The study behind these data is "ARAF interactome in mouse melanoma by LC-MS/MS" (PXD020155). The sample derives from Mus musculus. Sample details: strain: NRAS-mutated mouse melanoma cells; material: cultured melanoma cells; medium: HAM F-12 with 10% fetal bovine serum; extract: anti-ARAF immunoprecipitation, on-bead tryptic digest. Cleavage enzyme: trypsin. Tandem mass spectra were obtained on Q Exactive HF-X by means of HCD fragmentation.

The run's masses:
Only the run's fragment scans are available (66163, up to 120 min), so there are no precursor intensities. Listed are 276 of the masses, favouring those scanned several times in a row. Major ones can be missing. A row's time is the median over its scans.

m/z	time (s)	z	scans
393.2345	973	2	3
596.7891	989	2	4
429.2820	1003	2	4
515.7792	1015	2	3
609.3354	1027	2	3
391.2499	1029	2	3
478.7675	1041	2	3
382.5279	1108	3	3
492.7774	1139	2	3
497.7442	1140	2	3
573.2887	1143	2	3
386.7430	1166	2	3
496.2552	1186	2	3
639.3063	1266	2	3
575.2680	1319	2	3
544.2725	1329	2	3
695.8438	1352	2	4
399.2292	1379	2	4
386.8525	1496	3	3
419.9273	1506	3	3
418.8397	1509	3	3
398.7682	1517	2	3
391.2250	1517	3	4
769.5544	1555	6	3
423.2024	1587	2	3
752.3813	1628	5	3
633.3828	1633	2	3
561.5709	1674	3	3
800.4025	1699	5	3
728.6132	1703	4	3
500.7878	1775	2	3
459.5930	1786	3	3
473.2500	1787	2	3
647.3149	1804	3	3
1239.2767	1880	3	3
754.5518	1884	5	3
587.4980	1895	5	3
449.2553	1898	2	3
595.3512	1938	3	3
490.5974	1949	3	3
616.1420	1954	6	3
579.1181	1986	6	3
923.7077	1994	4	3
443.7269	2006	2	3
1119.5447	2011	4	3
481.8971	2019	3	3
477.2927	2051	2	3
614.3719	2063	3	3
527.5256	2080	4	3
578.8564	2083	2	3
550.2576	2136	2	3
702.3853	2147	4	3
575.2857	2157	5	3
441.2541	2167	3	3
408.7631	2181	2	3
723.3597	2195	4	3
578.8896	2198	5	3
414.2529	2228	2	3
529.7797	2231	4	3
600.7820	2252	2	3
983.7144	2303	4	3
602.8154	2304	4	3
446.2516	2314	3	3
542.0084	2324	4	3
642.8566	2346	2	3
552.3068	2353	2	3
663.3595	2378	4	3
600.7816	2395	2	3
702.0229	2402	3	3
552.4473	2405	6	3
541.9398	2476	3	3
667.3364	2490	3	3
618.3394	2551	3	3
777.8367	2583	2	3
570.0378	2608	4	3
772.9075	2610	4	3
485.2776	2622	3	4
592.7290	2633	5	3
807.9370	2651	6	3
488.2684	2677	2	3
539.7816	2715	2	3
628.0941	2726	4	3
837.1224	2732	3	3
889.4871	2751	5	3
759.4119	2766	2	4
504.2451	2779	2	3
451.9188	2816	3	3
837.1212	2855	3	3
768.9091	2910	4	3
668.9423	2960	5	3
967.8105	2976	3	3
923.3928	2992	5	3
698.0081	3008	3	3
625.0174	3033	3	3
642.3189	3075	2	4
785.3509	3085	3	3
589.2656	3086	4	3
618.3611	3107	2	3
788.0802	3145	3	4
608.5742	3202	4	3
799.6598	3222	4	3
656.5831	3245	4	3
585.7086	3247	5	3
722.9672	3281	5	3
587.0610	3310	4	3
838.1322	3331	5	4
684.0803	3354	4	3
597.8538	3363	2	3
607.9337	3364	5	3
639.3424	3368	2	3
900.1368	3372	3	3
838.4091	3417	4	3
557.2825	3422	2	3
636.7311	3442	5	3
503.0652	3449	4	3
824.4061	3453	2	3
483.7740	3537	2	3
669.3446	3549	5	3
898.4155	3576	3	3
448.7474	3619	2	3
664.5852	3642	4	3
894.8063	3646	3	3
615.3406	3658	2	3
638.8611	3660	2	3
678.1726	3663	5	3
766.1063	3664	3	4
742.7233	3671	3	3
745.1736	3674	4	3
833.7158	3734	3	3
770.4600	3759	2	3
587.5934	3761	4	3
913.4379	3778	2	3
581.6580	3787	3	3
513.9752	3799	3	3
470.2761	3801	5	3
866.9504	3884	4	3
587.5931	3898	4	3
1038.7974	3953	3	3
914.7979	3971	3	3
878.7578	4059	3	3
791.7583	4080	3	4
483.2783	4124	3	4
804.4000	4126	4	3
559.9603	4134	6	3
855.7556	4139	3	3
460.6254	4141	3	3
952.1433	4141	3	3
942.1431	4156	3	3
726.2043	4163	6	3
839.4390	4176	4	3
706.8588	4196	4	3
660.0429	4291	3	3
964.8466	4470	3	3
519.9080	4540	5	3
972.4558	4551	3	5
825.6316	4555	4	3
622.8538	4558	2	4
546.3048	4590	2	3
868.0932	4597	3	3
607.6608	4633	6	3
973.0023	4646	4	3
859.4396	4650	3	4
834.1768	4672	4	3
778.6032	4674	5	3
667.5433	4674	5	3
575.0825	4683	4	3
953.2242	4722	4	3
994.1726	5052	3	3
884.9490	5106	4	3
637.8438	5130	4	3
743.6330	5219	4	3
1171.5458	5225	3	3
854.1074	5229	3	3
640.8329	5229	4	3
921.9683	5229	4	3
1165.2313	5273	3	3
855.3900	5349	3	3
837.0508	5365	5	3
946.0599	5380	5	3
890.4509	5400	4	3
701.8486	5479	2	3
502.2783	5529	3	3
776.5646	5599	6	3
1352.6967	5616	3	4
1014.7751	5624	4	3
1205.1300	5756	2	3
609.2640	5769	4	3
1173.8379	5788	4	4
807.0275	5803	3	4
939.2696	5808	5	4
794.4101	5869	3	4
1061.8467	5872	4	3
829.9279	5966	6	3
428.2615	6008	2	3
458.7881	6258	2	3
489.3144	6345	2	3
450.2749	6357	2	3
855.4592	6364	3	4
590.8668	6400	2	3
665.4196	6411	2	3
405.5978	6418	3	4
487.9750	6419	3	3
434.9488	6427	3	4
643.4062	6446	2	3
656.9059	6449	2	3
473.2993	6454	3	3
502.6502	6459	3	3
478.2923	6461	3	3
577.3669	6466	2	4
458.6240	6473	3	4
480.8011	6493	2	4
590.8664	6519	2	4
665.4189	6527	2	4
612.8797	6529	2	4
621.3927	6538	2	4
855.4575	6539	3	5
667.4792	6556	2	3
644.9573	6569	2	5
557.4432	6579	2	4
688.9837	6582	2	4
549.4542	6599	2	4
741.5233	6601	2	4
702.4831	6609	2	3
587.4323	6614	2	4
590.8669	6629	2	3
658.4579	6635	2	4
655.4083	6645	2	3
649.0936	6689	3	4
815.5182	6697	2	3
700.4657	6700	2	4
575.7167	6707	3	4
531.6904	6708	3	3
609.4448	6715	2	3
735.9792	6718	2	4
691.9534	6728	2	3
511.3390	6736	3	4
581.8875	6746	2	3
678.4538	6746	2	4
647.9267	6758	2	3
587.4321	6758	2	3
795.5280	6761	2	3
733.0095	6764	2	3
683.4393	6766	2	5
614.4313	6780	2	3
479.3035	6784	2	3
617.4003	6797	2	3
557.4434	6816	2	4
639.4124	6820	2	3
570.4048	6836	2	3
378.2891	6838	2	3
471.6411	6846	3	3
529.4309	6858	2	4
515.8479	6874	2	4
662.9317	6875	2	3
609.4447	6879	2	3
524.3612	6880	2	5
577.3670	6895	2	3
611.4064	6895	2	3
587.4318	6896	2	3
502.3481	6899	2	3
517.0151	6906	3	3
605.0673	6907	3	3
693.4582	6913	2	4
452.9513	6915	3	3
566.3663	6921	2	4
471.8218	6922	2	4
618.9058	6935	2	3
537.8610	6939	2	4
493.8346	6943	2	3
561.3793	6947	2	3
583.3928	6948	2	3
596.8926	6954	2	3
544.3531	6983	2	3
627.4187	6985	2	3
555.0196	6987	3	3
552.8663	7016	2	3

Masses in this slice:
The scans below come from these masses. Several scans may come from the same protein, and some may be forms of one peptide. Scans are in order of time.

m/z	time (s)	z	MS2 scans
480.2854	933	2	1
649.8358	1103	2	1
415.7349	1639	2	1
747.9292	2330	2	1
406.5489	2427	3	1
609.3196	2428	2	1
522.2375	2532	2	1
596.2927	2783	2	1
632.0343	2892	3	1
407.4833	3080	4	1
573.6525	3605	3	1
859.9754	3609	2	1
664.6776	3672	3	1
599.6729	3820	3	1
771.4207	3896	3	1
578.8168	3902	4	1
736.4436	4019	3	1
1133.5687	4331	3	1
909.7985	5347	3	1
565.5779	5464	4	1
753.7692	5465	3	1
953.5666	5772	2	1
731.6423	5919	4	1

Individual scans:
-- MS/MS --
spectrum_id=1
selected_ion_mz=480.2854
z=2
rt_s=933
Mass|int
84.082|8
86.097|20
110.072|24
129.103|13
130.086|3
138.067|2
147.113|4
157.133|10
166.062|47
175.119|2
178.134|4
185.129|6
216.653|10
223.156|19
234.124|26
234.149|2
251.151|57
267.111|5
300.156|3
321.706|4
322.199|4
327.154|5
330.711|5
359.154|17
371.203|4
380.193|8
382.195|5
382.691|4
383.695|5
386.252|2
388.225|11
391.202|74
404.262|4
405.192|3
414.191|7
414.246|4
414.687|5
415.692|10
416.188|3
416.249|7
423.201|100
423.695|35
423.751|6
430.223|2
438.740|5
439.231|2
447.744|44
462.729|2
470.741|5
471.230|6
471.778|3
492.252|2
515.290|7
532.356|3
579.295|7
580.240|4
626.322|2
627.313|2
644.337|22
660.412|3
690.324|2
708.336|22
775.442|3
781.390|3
Peak assignments: y1 +K = 147.113, y3 +TR = 404.262, y4 +K = 532.356, y5 +Q = 660.412, y5 2+ = 330.711, y6 +D = 775.442, y6 2+ = 388.225, b2 +LA = 185.129, b3 +D = 300.156, y1-H2O = 129.103, y1-NH3 = 130.086, y3-H2O = 386.252, y5-H2O 2+ = 321.706, y5-NH3 2+ = 322.199, a2 = 157.133, p-NH3 2+ = 471.778, imm(K-NH3) = 84.082, imm(L/I) = 86.097
Proposed peptides:
#1 LADQKTRK | 90%

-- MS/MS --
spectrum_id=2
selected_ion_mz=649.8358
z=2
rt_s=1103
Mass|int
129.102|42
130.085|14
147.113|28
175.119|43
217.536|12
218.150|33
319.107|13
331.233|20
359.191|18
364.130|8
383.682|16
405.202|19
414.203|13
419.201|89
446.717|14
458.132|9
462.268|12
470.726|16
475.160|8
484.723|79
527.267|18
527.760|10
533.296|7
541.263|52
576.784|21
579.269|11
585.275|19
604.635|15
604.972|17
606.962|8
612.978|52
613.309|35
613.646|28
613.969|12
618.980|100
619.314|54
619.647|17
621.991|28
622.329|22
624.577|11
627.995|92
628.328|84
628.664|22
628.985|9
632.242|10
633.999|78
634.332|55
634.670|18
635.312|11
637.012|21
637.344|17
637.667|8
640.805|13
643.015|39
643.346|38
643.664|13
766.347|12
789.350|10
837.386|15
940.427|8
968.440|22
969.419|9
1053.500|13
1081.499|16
Peak assignments: y1 +K = 147.113, y2 +A = 218.150, y3 +L = 331.233, y4 +M = 462.268, b7 = 766.347, b7 2+ = 383.682, b8 +A = 837.386, b8 2+ = 419.201, b9 +M = 968.440, b9 2+ = 484.723, b10 2+ +L = 541.263, b11 2+ +A = 576.784, y1-H2O = 129.102, y1-NH3 = 130.085
Proposed peptides:
#1 GGQTREHAMLAK | 90%

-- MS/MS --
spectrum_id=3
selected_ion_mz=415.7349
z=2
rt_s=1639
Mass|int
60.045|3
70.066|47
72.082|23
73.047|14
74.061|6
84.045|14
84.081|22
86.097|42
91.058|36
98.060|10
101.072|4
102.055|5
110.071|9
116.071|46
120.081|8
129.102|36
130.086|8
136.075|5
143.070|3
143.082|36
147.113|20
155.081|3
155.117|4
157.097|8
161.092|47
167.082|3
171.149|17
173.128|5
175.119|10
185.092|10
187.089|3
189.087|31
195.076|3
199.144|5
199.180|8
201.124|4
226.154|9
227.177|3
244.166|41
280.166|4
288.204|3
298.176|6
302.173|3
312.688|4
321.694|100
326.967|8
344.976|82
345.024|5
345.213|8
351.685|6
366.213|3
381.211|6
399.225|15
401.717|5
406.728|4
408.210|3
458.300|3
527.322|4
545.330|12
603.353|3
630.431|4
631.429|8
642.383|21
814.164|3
Peak assignments: y1 +K = 147.113, y2 +P = 244.166, y3 +T = 345.213, y4 +L = 458.300, y5 +S = 545.330, y6 +P = 642.383, y6 2+ = 321.694, b2 +ST = 189.087, y1-H2O = 129.102, y1-NH3 = 130.086, y2-H2O = 226.154, y5-H2O = 527.322, y6-H2O 2+ = 312.688, a1 = 60.045, a2 = 161.092, p-H2O 2+ = 406.728, internal PS-CO = 157.097, internal PS-H2O = 167.082, internal SL-CO = 173.128, internal PS = 185.092, internal SL = 201.124, internal PSL-H2O = 280.166, internal PSL = 298.176, internal SLT = 302.173, internal TPSL = 399.225, imm(P) = 70.066, imm(T) = 74.061, imm(K-NH3) = 84.081, imm(L/I) = 86.097
Proposed peptides:
#1 STPSLTPK | 99%

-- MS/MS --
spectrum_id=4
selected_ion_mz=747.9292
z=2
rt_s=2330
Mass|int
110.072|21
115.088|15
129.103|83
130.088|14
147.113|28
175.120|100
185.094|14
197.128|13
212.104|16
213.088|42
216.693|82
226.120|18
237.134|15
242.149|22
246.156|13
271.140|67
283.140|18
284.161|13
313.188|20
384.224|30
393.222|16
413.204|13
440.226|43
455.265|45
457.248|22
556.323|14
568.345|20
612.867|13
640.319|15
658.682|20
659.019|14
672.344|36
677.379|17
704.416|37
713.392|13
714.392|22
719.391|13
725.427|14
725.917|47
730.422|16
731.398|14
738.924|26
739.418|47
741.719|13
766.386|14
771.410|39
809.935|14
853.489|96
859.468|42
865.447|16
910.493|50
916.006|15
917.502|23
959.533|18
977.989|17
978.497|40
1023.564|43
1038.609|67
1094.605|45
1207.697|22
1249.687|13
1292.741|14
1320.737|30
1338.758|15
Peak assignments: y1 +R = 175.120, y2 +A = 246.156, y4 +PN = 457.248, y6 +TN = 672.344, y7 +V = 771.410, y10 2+ +AIR = 556.323, y11 2+ +L = 612.867, b3 +AAQ = 271.140, b4 +L = 384.224, b5 +A = 455.265, b6 +I = 568.345, b10 = 1038.609, b12 +PN = 1249.687, b13 +A = 1320.737, y4-NH3 = 440.226, y8-NH3 = 910.493, y9-NH3 = 1023.564, y10-NH3 = 1094.605, y11-NH3 = 1207.697, a2 = 115.088, a13 = 1292.741, p-H2O 2+ = 738.924, p-NH3 2+ = 739.418, internal NP = 212.104, internal QL = 242.149, internal PNA = 283.140, internal AQL = 313.188
Proposed peptides:
#1 AAQLAIRVTNPNAR | 99%

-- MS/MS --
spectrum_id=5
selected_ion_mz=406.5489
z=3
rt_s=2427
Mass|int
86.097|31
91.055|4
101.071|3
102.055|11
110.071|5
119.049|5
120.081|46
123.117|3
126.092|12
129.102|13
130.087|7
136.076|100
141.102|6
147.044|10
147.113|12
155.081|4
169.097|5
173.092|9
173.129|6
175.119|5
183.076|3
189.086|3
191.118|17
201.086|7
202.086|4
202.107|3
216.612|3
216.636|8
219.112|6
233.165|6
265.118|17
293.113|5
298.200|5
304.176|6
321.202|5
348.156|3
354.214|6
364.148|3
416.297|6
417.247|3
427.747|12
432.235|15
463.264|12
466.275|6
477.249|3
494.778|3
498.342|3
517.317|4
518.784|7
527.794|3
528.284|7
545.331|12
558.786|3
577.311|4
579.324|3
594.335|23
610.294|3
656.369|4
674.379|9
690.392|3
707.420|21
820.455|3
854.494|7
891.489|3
Peak assignments: y1 +K = 147.113, y3 +RY = 466.275, y4 +Q = 594.335, y5 +L = 707.420, y5 2+ = 354.214, y6 +F = 854.494, y6 2+ = 427.747, y7 2+ +A = 463.264, y8 2+ +E = 527.794, b2 +YE = 293.113, b3 +A = 364.148, y1-H2O = 129.102, y1-NH3 = 130.087, y4-NH3 = 577.311, y5-NH3 = 690.392, y8-H2O 2+ = 518.784, a2 = 265.118, internal EA-CO = 173.092, internal EA-H2O = 183.076, internal AF-CO = 191.118, internal EA = 201.086, internal AF = 219.112, internal EAF = 348.156, imm(L/I) = 86.097, imm(Q) = 101.071, imm(E) = 102.055, imm(F) = 120.081, imm(Y) = 136.076
Proposed peptides:
#1 YEAFLQRYK | 99%

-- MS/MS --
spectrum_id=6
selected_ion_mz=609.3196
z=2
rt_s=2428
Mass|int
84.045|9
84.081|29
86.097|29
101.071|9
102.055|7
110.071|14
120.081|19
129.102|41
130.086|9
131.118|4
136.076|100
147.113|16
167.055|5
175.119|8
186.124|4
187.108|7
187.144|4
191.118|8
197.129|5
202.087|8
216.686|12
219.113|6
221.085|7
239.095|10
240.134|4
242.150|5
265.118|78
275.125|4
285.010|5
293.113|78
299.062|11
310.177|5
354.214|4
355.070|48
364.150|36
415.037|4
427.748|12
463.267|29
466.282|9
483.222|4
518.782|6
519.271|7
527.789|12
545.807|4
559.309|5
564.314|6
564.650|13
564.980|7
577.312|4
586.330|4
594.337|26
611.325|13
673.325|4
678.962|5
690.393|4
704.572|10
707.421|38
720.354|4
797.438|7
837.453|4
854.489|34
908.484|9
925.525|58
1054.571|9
Same neutral mass as scan 5, at another charge and at about the same time. Shared peaks include scan 5's y3, y4, y5, y5 2+, y6, y6 2+, y7 2+ and y8 2+.
Peak assignments: y1 +K = 147.113, y2 +Y = 310.177, y3 +R = 466.282, y4 +Q = 594.337, y5 +L = 707.421, y5 2+ = 354.214, y6 +F = 854.489, y6 2+ = 427.748, y7 +A = 925.525, y7 2+ = 463.267, y8 +E = 1054.571, y8 2+ = 527.789, b2 +YE = 293.113, b3 +A = 364.150, y1-H2O = 129.102, y1-NH3 = 130.086, y4-NH3 = 577.312, y5-NH3 = 690.393, y8-H2O 2+ = 518.782, y8-NH3 2+ = 519.271, a2 = 265.118, internal AF-CO = 191.118, internal AF = 219.113, internal LQ = 242.150, imm(E-H2O) = 84.045, imm(K-NH3) = 84.081, imm(L/I) = 86.097, imm(Q) = 101.071, imm(E) = 102.055, imm(F) = 120.081, imm(Y) = 136.076
Proposed peptides:
#1 YEAFLQRYK | 99%

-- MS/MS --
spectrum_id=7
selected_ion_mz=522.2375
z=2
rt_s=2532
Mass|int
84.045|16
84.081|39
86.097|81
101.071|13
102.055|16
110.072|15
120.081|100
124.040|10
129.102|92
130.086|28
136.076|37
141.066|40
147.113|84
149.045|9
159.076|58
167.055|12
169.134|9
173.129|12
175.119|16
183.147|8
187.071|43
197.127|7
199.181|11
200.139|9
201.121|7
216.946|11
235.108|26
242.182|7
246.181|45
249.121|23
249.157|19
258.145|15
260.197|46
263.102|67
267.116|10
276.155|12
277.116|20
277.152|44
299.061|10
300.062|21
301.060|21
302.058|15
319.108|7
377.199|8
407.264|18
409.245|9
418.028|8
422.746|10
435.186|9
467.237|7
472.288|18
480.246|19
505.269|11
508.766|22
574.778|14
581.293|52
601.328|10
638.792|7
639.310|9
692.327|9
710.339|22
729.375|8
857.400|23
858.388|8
Peak assignments: y1 +K = 147.113, y2 +E = 276.155, y4 +GF = 480.246, y5 +T = 581.293, y6 +E = 710.339, y7 +F = 857.400, b2 +GE = 187.071, y1-H2O = 129.102, y1-NH3 = 130.086, y2-H2O = 258.145, y6-H2O = 692.327, a2 = 159.076, internal FETG = 435.186, imm(E-H2O) = 84.045, imm(K-NH3) = 84.081, imm(E) = 102.055, imm(F) = 120.081
Proposed peptides:
#1 GEFETGFEK | 99%

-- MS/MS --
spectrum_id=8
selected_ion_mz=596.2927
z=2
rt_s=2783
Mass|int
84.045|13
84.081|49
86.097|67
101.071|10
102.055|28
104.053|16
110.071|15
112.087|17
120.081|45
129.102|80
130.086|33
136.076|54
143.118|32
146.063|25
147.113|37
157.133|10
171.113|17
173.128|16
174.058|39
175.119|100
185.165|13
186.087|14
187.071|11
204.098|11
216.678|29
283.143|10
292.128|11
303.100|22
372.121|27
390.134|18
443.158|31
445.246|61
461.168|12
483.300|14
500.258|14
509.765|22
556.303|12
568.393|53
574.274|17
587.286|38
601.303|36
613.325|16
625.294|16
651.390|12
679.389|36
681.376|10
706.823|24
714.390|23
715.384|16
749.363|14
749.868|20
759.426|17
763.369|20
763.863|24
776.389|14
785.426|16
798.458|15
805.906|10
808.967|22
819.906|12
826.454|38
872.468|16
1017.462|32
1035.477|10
Peak assignments: y1 +R = 175.119, y8 2+ = 445.246, y9 2+ +E = 509.765, b1 +(ac)-M = 174.058, b2 +E = 303.100, b3 +S = 390.134, b4 +A = 461.168, b9 = 1017.462, y4-NH3 = 500.258, y5-NH3 = 601.303, y6-NH3 = 714.390, y7-NH3 = 785.426, y8-NH3 = 872.468, b3-H2O = 372.121, b4-H2O = 443.158, a1 = 146.063, p-H2O 2+ = 587.286, imm(E-H2O) = 84.045, imm(L/I) = 86.097, imm(E) = 102.055, imm(M) = 104.053, imm(R-NH3) = 112.087
Proposed peptides:
#1 (ac)-MESALTARDR | 99%

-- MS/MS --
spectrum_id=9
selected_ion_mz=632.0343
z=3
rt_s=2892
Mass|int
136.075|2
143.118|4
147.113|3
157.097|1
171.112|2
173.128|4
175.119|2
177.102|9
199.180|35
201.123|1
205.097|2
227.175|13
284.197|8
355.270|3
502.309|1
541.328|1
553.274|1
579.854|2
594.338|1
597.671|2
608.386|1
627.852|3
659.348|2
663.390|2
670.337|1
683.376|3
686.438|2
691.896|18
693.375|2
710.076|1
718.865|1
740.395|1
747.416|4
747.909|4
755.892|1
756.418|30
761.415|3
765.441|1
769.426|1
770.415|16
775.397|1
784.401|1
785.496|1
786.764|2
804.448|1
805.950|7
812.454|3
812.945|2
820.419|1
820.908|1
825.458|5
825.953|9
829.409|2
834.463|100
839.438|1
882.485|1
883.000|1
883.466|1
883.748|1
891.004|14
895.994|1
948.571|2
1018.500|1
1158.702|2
Peak assignments: y1 +K = 147.113, y11 2+ = 663.390, y12 2+ +G = 691.896, y13 2+ +E = 756.418, y14 2+ +V = 805.950, y15 2+ +G = 834.463, y16 2+ +L = 891.004, y16 3+ = 594.338, b2 +LL = 227.175, b3 +G = 284.197, y13-H2O 2+ = 747.416, y13-NH3 2+ = 747.909, y15-H2O 2+ = 825.458, y15-NH3 2+ = 825.953, y16-NH3 2+ = 882.485, a2 = 199.180, internal LG-CO = 143.118, internal GV = 157.097, internal LG = 171.112
Proposed peptides:
#1 LLGVEGTTLREALTHRK | 99%

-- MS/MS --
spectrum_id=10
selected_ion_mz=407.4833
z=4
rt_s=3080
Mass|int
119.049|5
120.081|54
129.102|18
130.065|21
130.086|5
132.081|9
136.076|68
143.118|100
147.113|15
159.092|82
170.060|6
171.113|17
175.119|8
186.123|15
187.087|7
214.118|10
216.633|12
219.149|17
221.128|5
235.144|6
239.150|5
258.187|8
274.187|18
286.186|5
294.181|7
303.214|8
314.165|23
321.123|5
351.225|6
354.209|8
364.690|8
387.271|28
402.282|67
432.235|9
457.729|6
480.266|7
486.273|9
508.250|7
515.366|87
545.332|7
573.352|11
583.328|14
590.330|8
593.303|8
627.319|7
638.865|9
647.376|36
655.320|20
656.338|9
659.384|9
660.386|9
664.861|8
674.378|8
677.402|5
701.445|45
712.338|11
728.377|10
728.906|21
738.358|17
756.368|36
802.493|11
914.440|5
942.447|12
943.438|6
Peak assignments: y1 +K = 147.113, y2 +R = 303.214, y3 +V = 402.282, y4 +L = 515.366, y4 2+ = 258.187, y5 +W = 701.445, y5 2+ = 351.225, y6 +T = 802.493, y10 2+ = 647.376, y11 2+ +Y = 728.906, y11 3+ = 486.273, b2 +AV = 171.113, y1-H2O = 129.102, y1-NH3 = 130.086, y2-NH3 = 286.186, y10-NH3 2+ = 638.865, a2 = 143.118, internal YSRT = 508.250, imm(F) = 120.081, imm(Y) = 136.076, imm(W) = 159.092
Proposed peptides:
#1 AVYSRTFTWLVRK | 99%

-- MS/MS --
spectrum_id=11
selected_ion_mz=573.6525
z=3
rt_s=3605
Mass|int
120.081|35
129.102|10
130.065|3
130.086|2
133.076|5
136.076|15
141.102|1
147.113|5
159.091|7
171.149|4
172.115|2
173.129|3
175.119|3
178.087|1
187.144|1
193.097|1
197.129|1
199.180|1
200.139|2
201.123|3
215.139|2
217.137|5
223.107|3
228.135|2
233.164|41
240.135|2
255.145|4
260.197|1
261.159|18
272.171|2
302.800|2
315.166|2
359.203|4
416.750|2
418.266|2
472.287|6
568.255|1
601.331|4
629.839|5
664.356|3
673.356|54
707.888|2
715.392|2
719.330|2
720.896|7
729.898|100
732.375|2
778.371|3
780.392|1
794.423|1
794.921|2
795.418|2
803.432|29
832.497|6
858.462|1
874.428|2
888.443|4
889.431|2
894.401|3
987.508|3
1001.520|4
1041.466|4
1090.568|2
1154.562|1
Peak assignments: y1 +R = 175.119, y2 +P = 272.171, y3 +S = 359.203, y4 +I = 472.287, y5 +E = 601.331, y8 +GTE = 888.443, y9 +L = 1001.520, y11 2+ +TR = 629.839, y12 2+ +S = 673.356, y13 2+ +I = 729.898, y14 2+ +F = 803.432, b2 +LF = 261.159, y2-NH3 = 255.145, y4-NH3 2+ = 228.135, y12-H2O 2+ = 664.356, y13-H2O 2+ = 720.896, y14-H2O 2+ = 794.423, y14-NH3 2+ = 794.921, b13-H2O 2+ = 715.392, a2 = 233.164, internal IS-CO = 173.129, internal IS = 201.123, imm(F) = 120.081, y14-NH3 2+ isotope = 795.418
Proposed peptides:
#1 LFISTRLGTEEISPR | 99%

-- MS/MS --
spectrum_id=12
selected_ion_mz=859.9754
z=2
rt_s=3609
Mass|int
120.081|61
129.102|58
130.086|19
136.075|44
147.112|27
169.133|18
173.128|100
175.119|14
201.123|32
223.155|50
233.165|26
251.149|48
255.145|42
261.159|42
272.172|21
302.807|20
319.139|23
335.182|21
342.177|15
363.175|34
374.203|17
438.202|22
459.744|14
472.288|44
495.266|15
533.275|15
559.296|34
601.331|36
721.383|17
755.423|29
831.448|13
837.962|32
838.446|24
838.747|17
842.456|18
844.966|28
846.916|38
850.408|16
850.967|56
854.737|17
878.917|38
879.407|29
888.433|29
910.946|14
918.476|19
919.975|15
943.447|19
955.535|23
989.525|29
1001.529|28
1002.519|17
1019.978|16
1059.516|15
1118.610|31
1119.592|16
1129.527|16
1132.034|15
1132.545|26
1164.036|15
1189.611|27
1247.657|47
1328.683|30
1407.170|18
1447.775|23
Same neutral mass as scan 11, at another charge and at about the same time. The peaks in common include that scan's b2, y1, y2, y4, y5, y8 and y9.
Peak assignments: y1 +R = 175.119, y2 +P = 272.172, y4 +IS = 472.288, y5 +E = 601.331, y8 +GTE = 888.433, y9 +L = 1001.529, b2 +LF = 261.159, b10 = 1118.610, b11 +E = 1247.657, b13 +IS = 1447.775, y2-NH3 = 255.145, y3-NH3 = 342.177, y12-NH3 = 1328.683, y13-NH3 2+ = 721.383, a2 = 233.165, p-H2O 2+ = 850.967, imm(F) = 120.081
Proposed peptides:
#1 LFISTRLGTEEISPR | 99%

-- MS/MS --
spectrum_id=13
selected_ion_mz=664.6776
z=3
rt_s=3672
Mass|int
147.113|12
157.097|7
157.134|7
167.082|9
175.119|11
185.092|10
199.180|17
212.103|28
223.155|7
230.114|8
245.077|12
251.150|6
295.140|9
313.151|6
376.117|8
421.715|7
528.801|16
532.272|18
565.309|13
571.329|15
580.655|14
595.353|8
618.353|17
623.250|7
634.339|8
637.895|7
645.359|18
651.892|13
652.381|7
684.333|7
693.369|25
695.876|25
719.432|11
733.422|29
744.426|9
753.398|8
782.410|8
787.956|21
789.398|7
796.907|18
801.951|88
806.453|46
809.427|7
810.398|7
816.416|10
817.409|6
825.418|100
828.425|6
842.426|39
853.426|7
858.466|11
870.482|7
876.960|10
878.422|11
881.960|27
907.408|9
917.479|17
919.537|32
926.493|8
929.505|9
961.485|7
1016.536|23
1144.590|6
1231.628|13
Peak assignments: y1 +R = 175.119, y6 = 618.353, y13 2+ = 695.876, y14 2+ +D = 753.398, y15 2+ +S = 796.907, y16 2+ +G = 825.418, y17 2+ +L = 881.960, y18 2+ +A = 917.479, b3 +ASA = 230.114, y9-H2O = 961.485, y16-H2O 2+ = 816.416, b3-H2O = 212.103
Proposed peptides:
#1 ASALGSDGVRVTMESALTAR | 90%

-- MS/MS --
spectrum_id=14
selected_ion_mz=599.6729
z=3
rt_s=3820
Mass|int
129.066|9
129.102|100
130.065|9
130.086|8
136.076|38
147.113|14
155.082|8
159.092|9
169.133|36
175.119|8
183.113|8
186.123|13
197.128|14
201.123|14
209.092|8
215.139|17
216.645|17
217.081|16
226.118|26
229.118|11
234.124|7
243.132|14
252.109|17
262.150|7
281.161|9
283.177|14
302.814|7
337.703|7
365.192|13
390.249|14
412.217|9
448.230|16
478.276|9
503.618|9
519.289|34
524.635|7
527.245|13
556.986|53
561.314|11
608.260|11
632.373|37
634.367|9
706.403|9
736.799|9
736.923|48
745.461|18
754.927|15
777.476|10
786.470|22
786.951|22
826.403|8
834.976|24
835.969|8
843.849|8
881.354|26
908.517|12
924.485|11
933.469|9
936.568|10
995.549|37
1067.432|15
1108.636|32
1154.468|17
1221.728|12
Peak assignments: y1 +R = 175.119, y2 +S = 262.150, y3 +K = 390.249, y4 +E = 519.289, y5 +L = 632.373, y6 +L = 745.461, y7 +Y = 908.517, y8 +S = 995.549, y9 +L = 1108.636, y10 +I = 1221.728, y13 2+ +GGH = 736.923, y14 3+ +V = 524.635, y15 2+ +P = 834.976, y15 3+ = 556.986, b2 +GA = 129.066, b3 +P = 226.118, internal GGH = 252.109, internal GGHI = 365.192, internal PVGGH = 448.230, internal PVGGHI = 561.314, imm(Y) = 136.076
Proposed peptides:
#1 GAPVGGHILSYLLEKSR | 99%

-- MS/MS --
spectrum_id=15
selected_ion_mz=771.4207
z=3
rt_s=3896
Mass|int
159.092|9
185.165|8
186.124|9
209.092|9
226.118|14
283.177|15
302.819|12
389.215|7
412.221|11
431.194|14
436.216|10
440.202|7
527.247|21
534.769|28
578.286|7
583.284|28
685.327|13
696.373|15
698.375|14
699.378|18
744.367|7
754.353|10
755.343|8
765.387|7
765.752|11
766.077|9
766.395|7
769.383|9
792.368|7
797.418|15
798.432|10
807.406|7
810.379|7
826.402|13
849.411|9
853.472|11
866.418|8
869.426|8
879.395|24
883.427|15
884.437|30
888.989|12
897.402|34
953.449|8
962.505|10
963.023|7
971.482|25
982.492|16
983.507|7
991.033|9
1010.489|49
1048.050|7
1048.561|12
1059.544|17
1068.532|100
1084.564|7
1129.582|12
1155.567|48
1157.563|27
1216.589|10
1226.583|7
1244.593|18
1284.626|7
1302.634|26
Peak assignments: y4 = 389.215, b16 2+ = 853.472, b17 2+ +A = 888.989, b19 2+ +FG = 991.033, b20 2+ +N = 1048.050, p-NH3 3+ = 765.752
Proposed peptides:
#1 GGAVRDRLLQSNPVLEAFGNAK | 60%
Probable second peptide in the scan: YRSASSASSLFSPSSTLFSSSR [z=3] - y4 = 436.216, y5 = 583.284, y7 = 797.418, b8 = 810.379, b9 = 897.402, y9 = 971.482, b10 = 1010.489, y10 = 1068.532, y11 = 1155.567, b11 = 1157.563, b12 = 1244.593, y12 = 1302.634

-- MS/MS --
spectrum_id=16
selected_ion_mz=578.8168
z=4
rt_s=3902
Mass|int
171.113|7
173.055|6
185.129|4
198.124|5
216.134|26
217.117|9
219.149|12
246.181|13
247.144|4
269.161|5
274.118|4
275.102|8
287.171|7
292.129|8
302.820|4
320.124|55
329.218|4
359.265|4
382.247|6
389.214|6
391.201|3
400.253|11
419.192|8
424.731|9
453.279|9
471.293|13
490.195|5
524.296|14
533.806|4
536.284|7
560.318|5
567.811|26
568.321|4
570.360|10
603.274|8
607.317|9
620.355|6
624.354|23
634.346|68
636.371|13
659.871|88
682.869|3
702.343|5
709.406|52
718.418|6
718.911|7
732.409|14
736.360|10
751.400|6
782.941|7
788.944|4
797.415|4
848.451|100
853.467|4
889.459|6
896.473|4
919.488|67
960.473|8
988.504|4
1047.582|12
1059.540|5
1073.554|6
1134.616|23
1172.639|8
Peak assignments: y4 = 389.214, y5 +F = 536.284, y6 +A = 607.317, y7 +E = 736.360, b10 2+ = 533.806, b12 2+ +SN = 634.346, b13 2+ +P = 682.869, b14 2+ +V = 732.409, b15 2+ +L = 788.944, b16 2+ +E = 853.467, b11-H2O 2+ = 568.321
Proposed peptides:
#1 GGAVRDRLLQSNPVLEAFGNAK | 90%

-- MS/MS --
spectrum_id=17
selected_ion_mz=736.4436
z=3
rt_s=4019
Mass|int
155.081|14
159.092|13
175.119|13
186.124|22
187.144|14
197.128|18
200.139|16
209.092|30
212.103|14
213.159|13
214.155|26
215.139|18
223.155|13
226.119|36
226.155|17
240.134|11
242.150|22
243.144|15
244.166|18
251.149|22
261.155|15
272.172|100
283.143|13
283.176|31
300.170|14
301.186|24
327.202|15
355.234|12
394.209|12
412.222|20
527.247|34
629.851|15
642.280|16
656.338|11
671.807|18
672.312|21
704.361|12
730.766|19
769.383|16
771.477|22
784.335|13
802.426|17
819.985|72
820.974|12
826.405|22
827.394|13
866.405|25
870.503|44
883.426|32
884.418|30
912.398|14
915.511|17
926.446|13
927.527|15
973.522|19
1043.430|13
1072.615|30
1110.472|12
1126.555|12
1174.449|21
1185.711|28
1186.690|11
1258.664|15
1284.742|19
Peak assignments: y1 +R = 175.119, y9 = 1072.615, y10 +I = 1185.711, y15 2+ = 819.985, y16 2+ +T = 870.503, b2 +QL = 242.150, b3 +L = 355.234, a2 = 214.155, p-NH3 3+ = 730.766
Proposed peptides:
#1 QLLLTPSAVVIVEDAKVKQR | 90%

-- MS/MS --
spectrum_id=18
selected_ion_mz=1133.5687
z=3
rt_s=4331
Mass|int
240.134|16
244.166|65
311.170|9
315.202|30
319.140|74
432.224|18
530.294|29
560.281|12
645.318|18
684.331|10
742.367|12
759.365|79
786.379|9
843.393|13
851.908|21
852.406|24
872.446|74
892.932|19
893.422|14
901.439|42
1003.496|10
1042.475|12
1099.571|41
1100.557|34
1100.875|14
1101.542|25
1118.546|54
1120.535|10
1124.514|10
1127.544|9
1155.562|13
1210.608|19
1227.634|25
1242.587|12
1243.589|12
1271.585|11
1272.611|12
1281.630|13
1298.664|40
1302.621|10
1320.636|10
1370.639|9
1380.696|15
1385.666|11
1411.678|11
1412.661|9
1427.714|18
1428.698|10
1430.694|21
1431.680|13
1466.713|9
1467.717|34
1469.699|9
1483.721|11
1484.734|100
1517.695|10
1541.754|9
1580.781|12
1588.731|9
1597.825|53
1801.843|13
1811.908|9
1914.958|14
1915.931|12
Peak assignments: y2 +PK = 244.166, y3 +A = 315.202, y9 = 1099.571, y10 +Q = 1227.634, y11 +A = 1298.664, y12 +E = 1427.714, y13 +G = 1484.734, y14 +L = 1597.825, b3 +NGF = 319.140, b4 +I = 432.224, b5 +Q = 560.281, b10 = 1118.546, b12 +PS = 1302.621, b13 +Q = 1430.694, b14 +S = 1517.695, b14 2+ = 759.365, b15 +A = 1588.731, b16 2+ +N = 851.908, b17 +V = 1801.843, b17 2+ = 901.439, b18 +L = 1914.958, b26 2+ = 1385.666, y10-NH3 = 1210.608, y13-H2O = 1466.713, y13-NH3 = 1467.717, y14-NH3 = 1580.781, y26-NH3 2+ = 1411.678, b10-H2O = 1100.557, b10-NH3 = 1101.542, b13-H2O = 1412.661, b15-NH3 2+ = 786.379, b16-NH3 2+ = 843.393, b17-NH3 2+ = 892.932, b27-H2O 2+ = 1469.699, b16 2+ isotope = 852.406
Proposed peptides:
#1 NGFIQSLKDDPSQSANVLGEAQKLNDWQAPK | 75%

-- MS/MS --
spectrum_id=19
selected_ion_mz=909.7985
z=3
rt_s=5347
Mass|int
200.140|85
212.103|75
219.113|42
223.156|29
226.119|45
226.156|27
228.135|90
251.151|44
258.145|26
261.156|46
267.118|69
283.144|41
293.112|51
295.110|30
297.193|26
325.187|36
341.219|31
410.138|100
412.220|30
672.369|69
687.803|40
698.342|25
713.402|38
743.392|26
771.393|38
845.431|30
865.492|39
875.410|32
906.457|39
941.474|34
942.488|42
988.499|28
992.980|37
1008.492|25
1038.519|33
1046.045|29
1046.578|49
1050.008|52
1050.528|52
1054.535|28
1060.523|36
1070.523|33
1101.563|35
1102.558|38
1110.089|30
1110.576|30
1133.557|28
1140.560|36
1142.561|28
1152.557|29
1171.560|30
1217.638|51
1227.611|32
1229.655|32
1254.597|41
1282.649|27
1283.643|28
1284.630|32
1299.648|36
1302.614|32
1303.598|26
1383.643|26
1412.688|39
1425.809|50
Peak assignments: y7 = 865.492, y13 = 1425.809, y13 2+ = 713.402, y20 2+ = 1110.089, y23 2+ +MDV = 1282.649, b2 +YM = 295.110, b3 +D = 410.138, b16 2+ = 875.410, b18 2+ +IL = 988.499, y2-H2O = 258.145, y20-NH3 2+ = 1101.563, b22-H2O 2+ = 1217.638, a2 = 267.118, internal GAP = 226.119, internal GAPV = 325.187
Proposed peptides:
#1 YMDVQFDFKGAPVGGHILSYLLEK | 90%

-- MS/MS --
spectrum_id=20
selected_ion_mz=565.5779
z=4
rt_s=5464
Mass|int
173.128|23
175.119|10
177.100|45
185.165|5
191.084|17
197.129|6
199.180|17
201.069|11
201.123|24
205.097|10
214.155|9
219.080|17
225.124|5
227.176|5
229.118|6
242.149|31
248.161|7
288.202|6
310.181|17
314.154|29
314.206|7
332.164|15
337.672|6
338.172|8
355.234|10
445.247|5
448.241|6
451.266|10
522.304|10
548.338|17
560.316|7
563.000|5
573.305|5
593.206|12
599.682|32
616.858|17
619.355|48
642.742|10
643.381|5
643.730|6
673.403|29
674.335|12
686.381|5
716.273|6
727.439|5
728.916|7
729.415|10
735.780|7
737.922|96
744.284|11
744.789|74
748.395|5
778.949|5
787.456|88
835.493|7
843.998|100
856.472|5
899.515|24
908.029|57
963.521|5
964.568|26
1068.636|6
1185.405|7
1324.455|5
Peak assignments: y1 +R = 175.119, y2 +I = 288.202, y3 +Y = 451.266, y4 +A = 522.304, y5 +P = 619.355, y5 2+ = 310.181, y6 +E = 748.395, y8 +SK = 963.521, y9 2+ +R = 560.316, y10 2+ +L = 616.858, y11 2+ +I = 673.403, y12 2+ +E = 737.922, y13 2+ +V = 787.456, y14 2+ +L = 843.998, y14 3+ = 563.000, y15 2+ +Q = 908.029, y16 2+ +L = 964.568, y16 3+ = 643.381, b2 +MS = 219.080, b3 +L = 332.164, b4 +L = 445.247, b5 +Q = 573.305, y12-H2O 2+ = 728.916, y13-NH3 2+ = 778.949, y15-NH3 2+ = 899.515, b2-H2O = 201.069, b3-H2O = 314.154, a2 = 191.084, internal SL-CO = 173.128, internal LL-CO = 199.180, internal SL = 201.123, internal LQ-CO = 214.155, internal LL = 227.176, internal VE = 229.118, internal LQ = 242.149, internal SLL = 314.206, internal LLQ = 355.234, y12-H2O 2+ isotope = 729.415
Proposed peptides:
#1 MSLLQLVEILRSKEPAYIR | 99%

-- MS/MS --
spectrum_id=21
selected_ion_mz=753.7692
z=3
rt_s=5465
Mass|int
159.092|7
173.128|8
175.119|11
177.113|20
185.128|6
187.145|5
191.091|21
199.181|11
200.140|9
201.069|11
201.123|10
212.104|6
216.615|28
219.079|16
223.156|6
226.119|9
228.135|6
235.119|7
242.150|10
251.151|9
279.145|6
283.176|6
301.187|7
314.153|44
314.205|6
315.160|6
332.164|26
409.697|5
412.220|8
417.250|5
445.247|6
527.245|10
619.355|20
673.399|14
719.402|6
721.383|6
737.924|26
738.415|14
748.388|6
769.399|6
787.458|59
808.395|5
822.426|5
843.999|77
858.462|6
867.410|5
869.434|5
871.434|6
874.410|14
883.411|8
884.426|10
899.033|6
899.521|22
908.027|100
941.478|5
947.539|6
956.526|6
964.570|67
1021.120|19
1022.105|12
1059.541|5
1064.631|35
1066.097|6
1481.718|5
Same neutral mass as scan 20, in a different charge state and at about the same time. Recurring here: that scan's y1, y5, y11 2+, y12 2+, y13 2+, y14 2+, y15 2+ and y16 2+.
Peak assignments: y1 +R = 175.119, y5 = 619.355, y11 2+ = 673.399, y12 2+ +E = 737.924, y13 2+ +V = 787.458, y14 2+ +L = 843.999, y15 2+ +Q = 908.027, y16 2+ +L = 964.570, y17 2+ +L = 1021.120, y18 2+ +S = 1064.631, b2 +MS = 219.079, b3 +L = 332.164, b4 +L = 445.247, y15-NH3 2+ = 899.521, b2-H2O = 201.069, b3-H2O = 314.153, a4 = 417.250, internal SL-CO = 173.128, internal SL = 201.123, internal LQ = 242.150, internal SLL = 314.205
Proposed peptides:
#1 MSLLQLVEILRSKEPAYIR | 99%

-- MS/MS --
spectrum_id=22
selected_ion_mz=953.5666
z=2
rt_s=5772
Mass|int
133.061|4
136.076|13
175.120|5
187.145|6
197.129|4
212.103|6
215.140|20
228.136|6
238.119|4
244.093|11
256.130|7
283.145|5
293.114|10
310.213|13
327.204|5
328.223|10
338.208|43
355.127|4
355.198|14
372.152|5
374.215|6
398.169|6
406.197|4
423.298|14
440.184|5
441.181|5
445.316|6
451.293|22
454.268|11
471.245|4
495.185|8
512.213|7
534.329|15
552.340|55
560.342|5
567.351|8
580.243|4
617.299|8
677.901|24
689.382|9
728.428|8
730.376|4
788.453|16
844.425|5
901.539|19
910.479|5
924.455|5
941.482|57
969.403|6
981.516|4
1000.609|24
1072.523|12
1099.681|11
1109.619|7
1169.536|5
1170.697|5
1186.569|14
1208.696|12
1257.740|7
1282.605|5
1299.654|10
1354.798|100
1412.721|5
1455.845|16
Peak assignments: y4 = 445.316, y5 +D = 560.342, y6 +E = 689.382, y7 +V = 788.453, y8 +I = 901.539, y9 +V = 1000.609, y10 +V = 1099.681, y12 +SA = 1257.740, y13 +P = 1354.798, y13 2+ = 677.901, y14 +T = 1455.845, y14 2+ = 728.428, b3 +(pyro)-QLL = 338.208, b4 +L = 451.293, b5 +T = 552.340, b5-H2O = 534.329, a2 = 197.129, a3 = 310.213, a4 = 423.298, internal LT-CO = 187.145, internal LT = 215.140, internal PSA-H2O = 238.119, internal PSA = 256.130, internal LLT = 328.223, internal PSAV = 355.198, internal PSAVV = 454.268, internal PSAVVI = 567.351
Proposed peptides:
#1 (pyro)-QLLLTPSAVVIVEDAKVK | 99%

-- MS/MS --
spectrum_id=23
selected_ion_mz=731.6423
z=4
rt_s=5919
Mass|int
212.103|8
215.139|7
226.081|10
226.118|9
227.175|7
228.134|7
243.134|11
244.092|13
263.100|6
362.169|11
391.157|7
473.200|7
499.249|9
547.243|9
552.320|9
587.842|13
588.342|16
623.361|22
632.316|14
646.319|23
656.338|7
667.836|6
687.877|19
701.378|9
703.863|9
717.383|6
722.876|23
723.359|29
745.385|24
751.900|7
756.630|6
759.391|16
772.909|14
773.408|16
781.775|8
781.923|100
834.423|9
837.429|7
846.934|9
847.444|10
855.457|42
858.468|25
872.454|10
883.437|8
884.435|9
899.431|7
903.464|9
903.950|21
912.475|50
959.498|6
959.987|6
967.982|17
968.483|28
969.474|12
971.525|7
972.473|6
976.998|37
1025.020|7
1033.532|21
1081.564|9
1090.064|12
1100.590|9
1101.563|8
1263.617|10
Peak assignments: y8 2+ = 552.320, y9 2+ +A = 587.842, y10 2+ +A = 623.361, y11 2+ +E = 687.877, y13 2+ +TS = 781.923, y14 2+ +F = 855.457, y15 2+ +N = 912.475, y16 2+ +E = 976.998, y17 2+ +L = 1033.532, y18 2+ +L = 1090.064, y21 3+ +DFV = 847.444, b5 = 499.249, b6 +F = 646.319, b7 +V = 745.385, b8 +L = 858.468, b10 +LE = 1100.590, y12-NH3 2+ = 722.876, y13-H2O 2+ = 772.909, y13-NH3 2+ = 773.408, y14-NH3 2+ = 846.934, y15-H2O 2+ = 903.464, y15-NH3 2+ = 903.950, y16-H2O 2+ = 967.982, y16-NH3 2+ = 968.483, y17-NH3 2+ = 1025.020, y18-NH3 2+ = 1081.564, internal LE-CO = 215.139, internal LL = 227.175, internal VQ = 228.134, internal LE = 243.134, internal QD = 244.092, internal DF = 263.100, internal DFV = 362.169, internal QDF = 391.157, y9 2+ isotope = 588.342
Proposed peptides:
#1 VGVQDFVLLENFTSEAAFIENLRRR | 99%

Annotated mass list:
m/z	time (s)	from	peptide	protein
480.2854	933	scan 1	LADQKTRK	Myo1c
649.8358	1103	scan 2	GGQTREHAMLAK	Gspt1 (or a close relative)
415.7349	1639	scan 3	STPSLTPK	Cpeb2
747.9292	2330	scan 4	AAQLAIRVTNPNAR	Rpl32
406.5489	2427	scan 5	YEAFLQRYK	Myo1c
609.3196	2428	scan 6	YEAFLQRYK	Myo1c
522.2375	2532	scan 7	GEFETGFEK	Gspt1 (or a close relative)
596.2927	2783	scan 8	(ac)-MESALTARDR	Myo1c
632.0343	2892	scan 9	LLGVEGTTLREALTHRK	Myo1c
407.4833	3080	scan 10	AVYSRTFTWLVRK	Myo1c
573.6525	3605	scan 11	LFISTRLGTEEISPR	Myo1c
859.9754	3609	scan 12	LFISTRLGTEEISPR	Myo1c
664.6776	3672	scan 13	ASALGSDGVRVTMESALTAR	a variant or close relative of Myo1c
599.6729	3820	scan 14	GAPVGGHILSYLLEKSR	Myo1c
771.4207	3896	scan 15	GGAVRDRLLQSNPVLEAFGNAK (uncertain)	Myo1c, if the peptide is right
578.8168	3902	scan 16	GGAVRDRLLQSNPVLEAFGNAK	Myo1c
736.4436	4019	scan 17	QLLLTPSAVVIVEDAKVKQR	Myo1c
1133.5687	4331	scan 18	NGFIQSLKDDPSQSANVLGEAQKLNDWQAPK (uncertain)	-
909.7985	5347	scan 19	YMDVQFDFKGAPVGGHILSYLLEK	Myo1c
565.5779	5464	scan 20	MSLLQLVEILRSKEPAYIR	Myo1c
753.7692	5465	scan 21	MSLLQLVEILRSKEPAYIR	Myo1c
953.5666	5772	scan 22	(pyro)-QLLLTPSAVVIVEDAKVK	Myo1c
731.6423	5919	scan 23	VGVQDFVLLENFTSEAAFIENLRRR	Myo1c

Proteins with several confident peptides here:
- Scans 1, 5, 6, 8, 9, 10, 11, 12, 13, 14, 16, 17, 19, 20, 21, 22 and 23: 14 peptides of Unconventional myosin-Ic (Myo1c, Q9WTI7) or of its close relatives. Scan 15 may belong here too.
- Scans 2 and 7: 2 peptides of Eukaryotic peptide chain release factor GTP-binding subunit ERF3A (Gspt1, Q8R050). These scans cover residues 325-345 of its 636 residues. Each could also come from a close relative.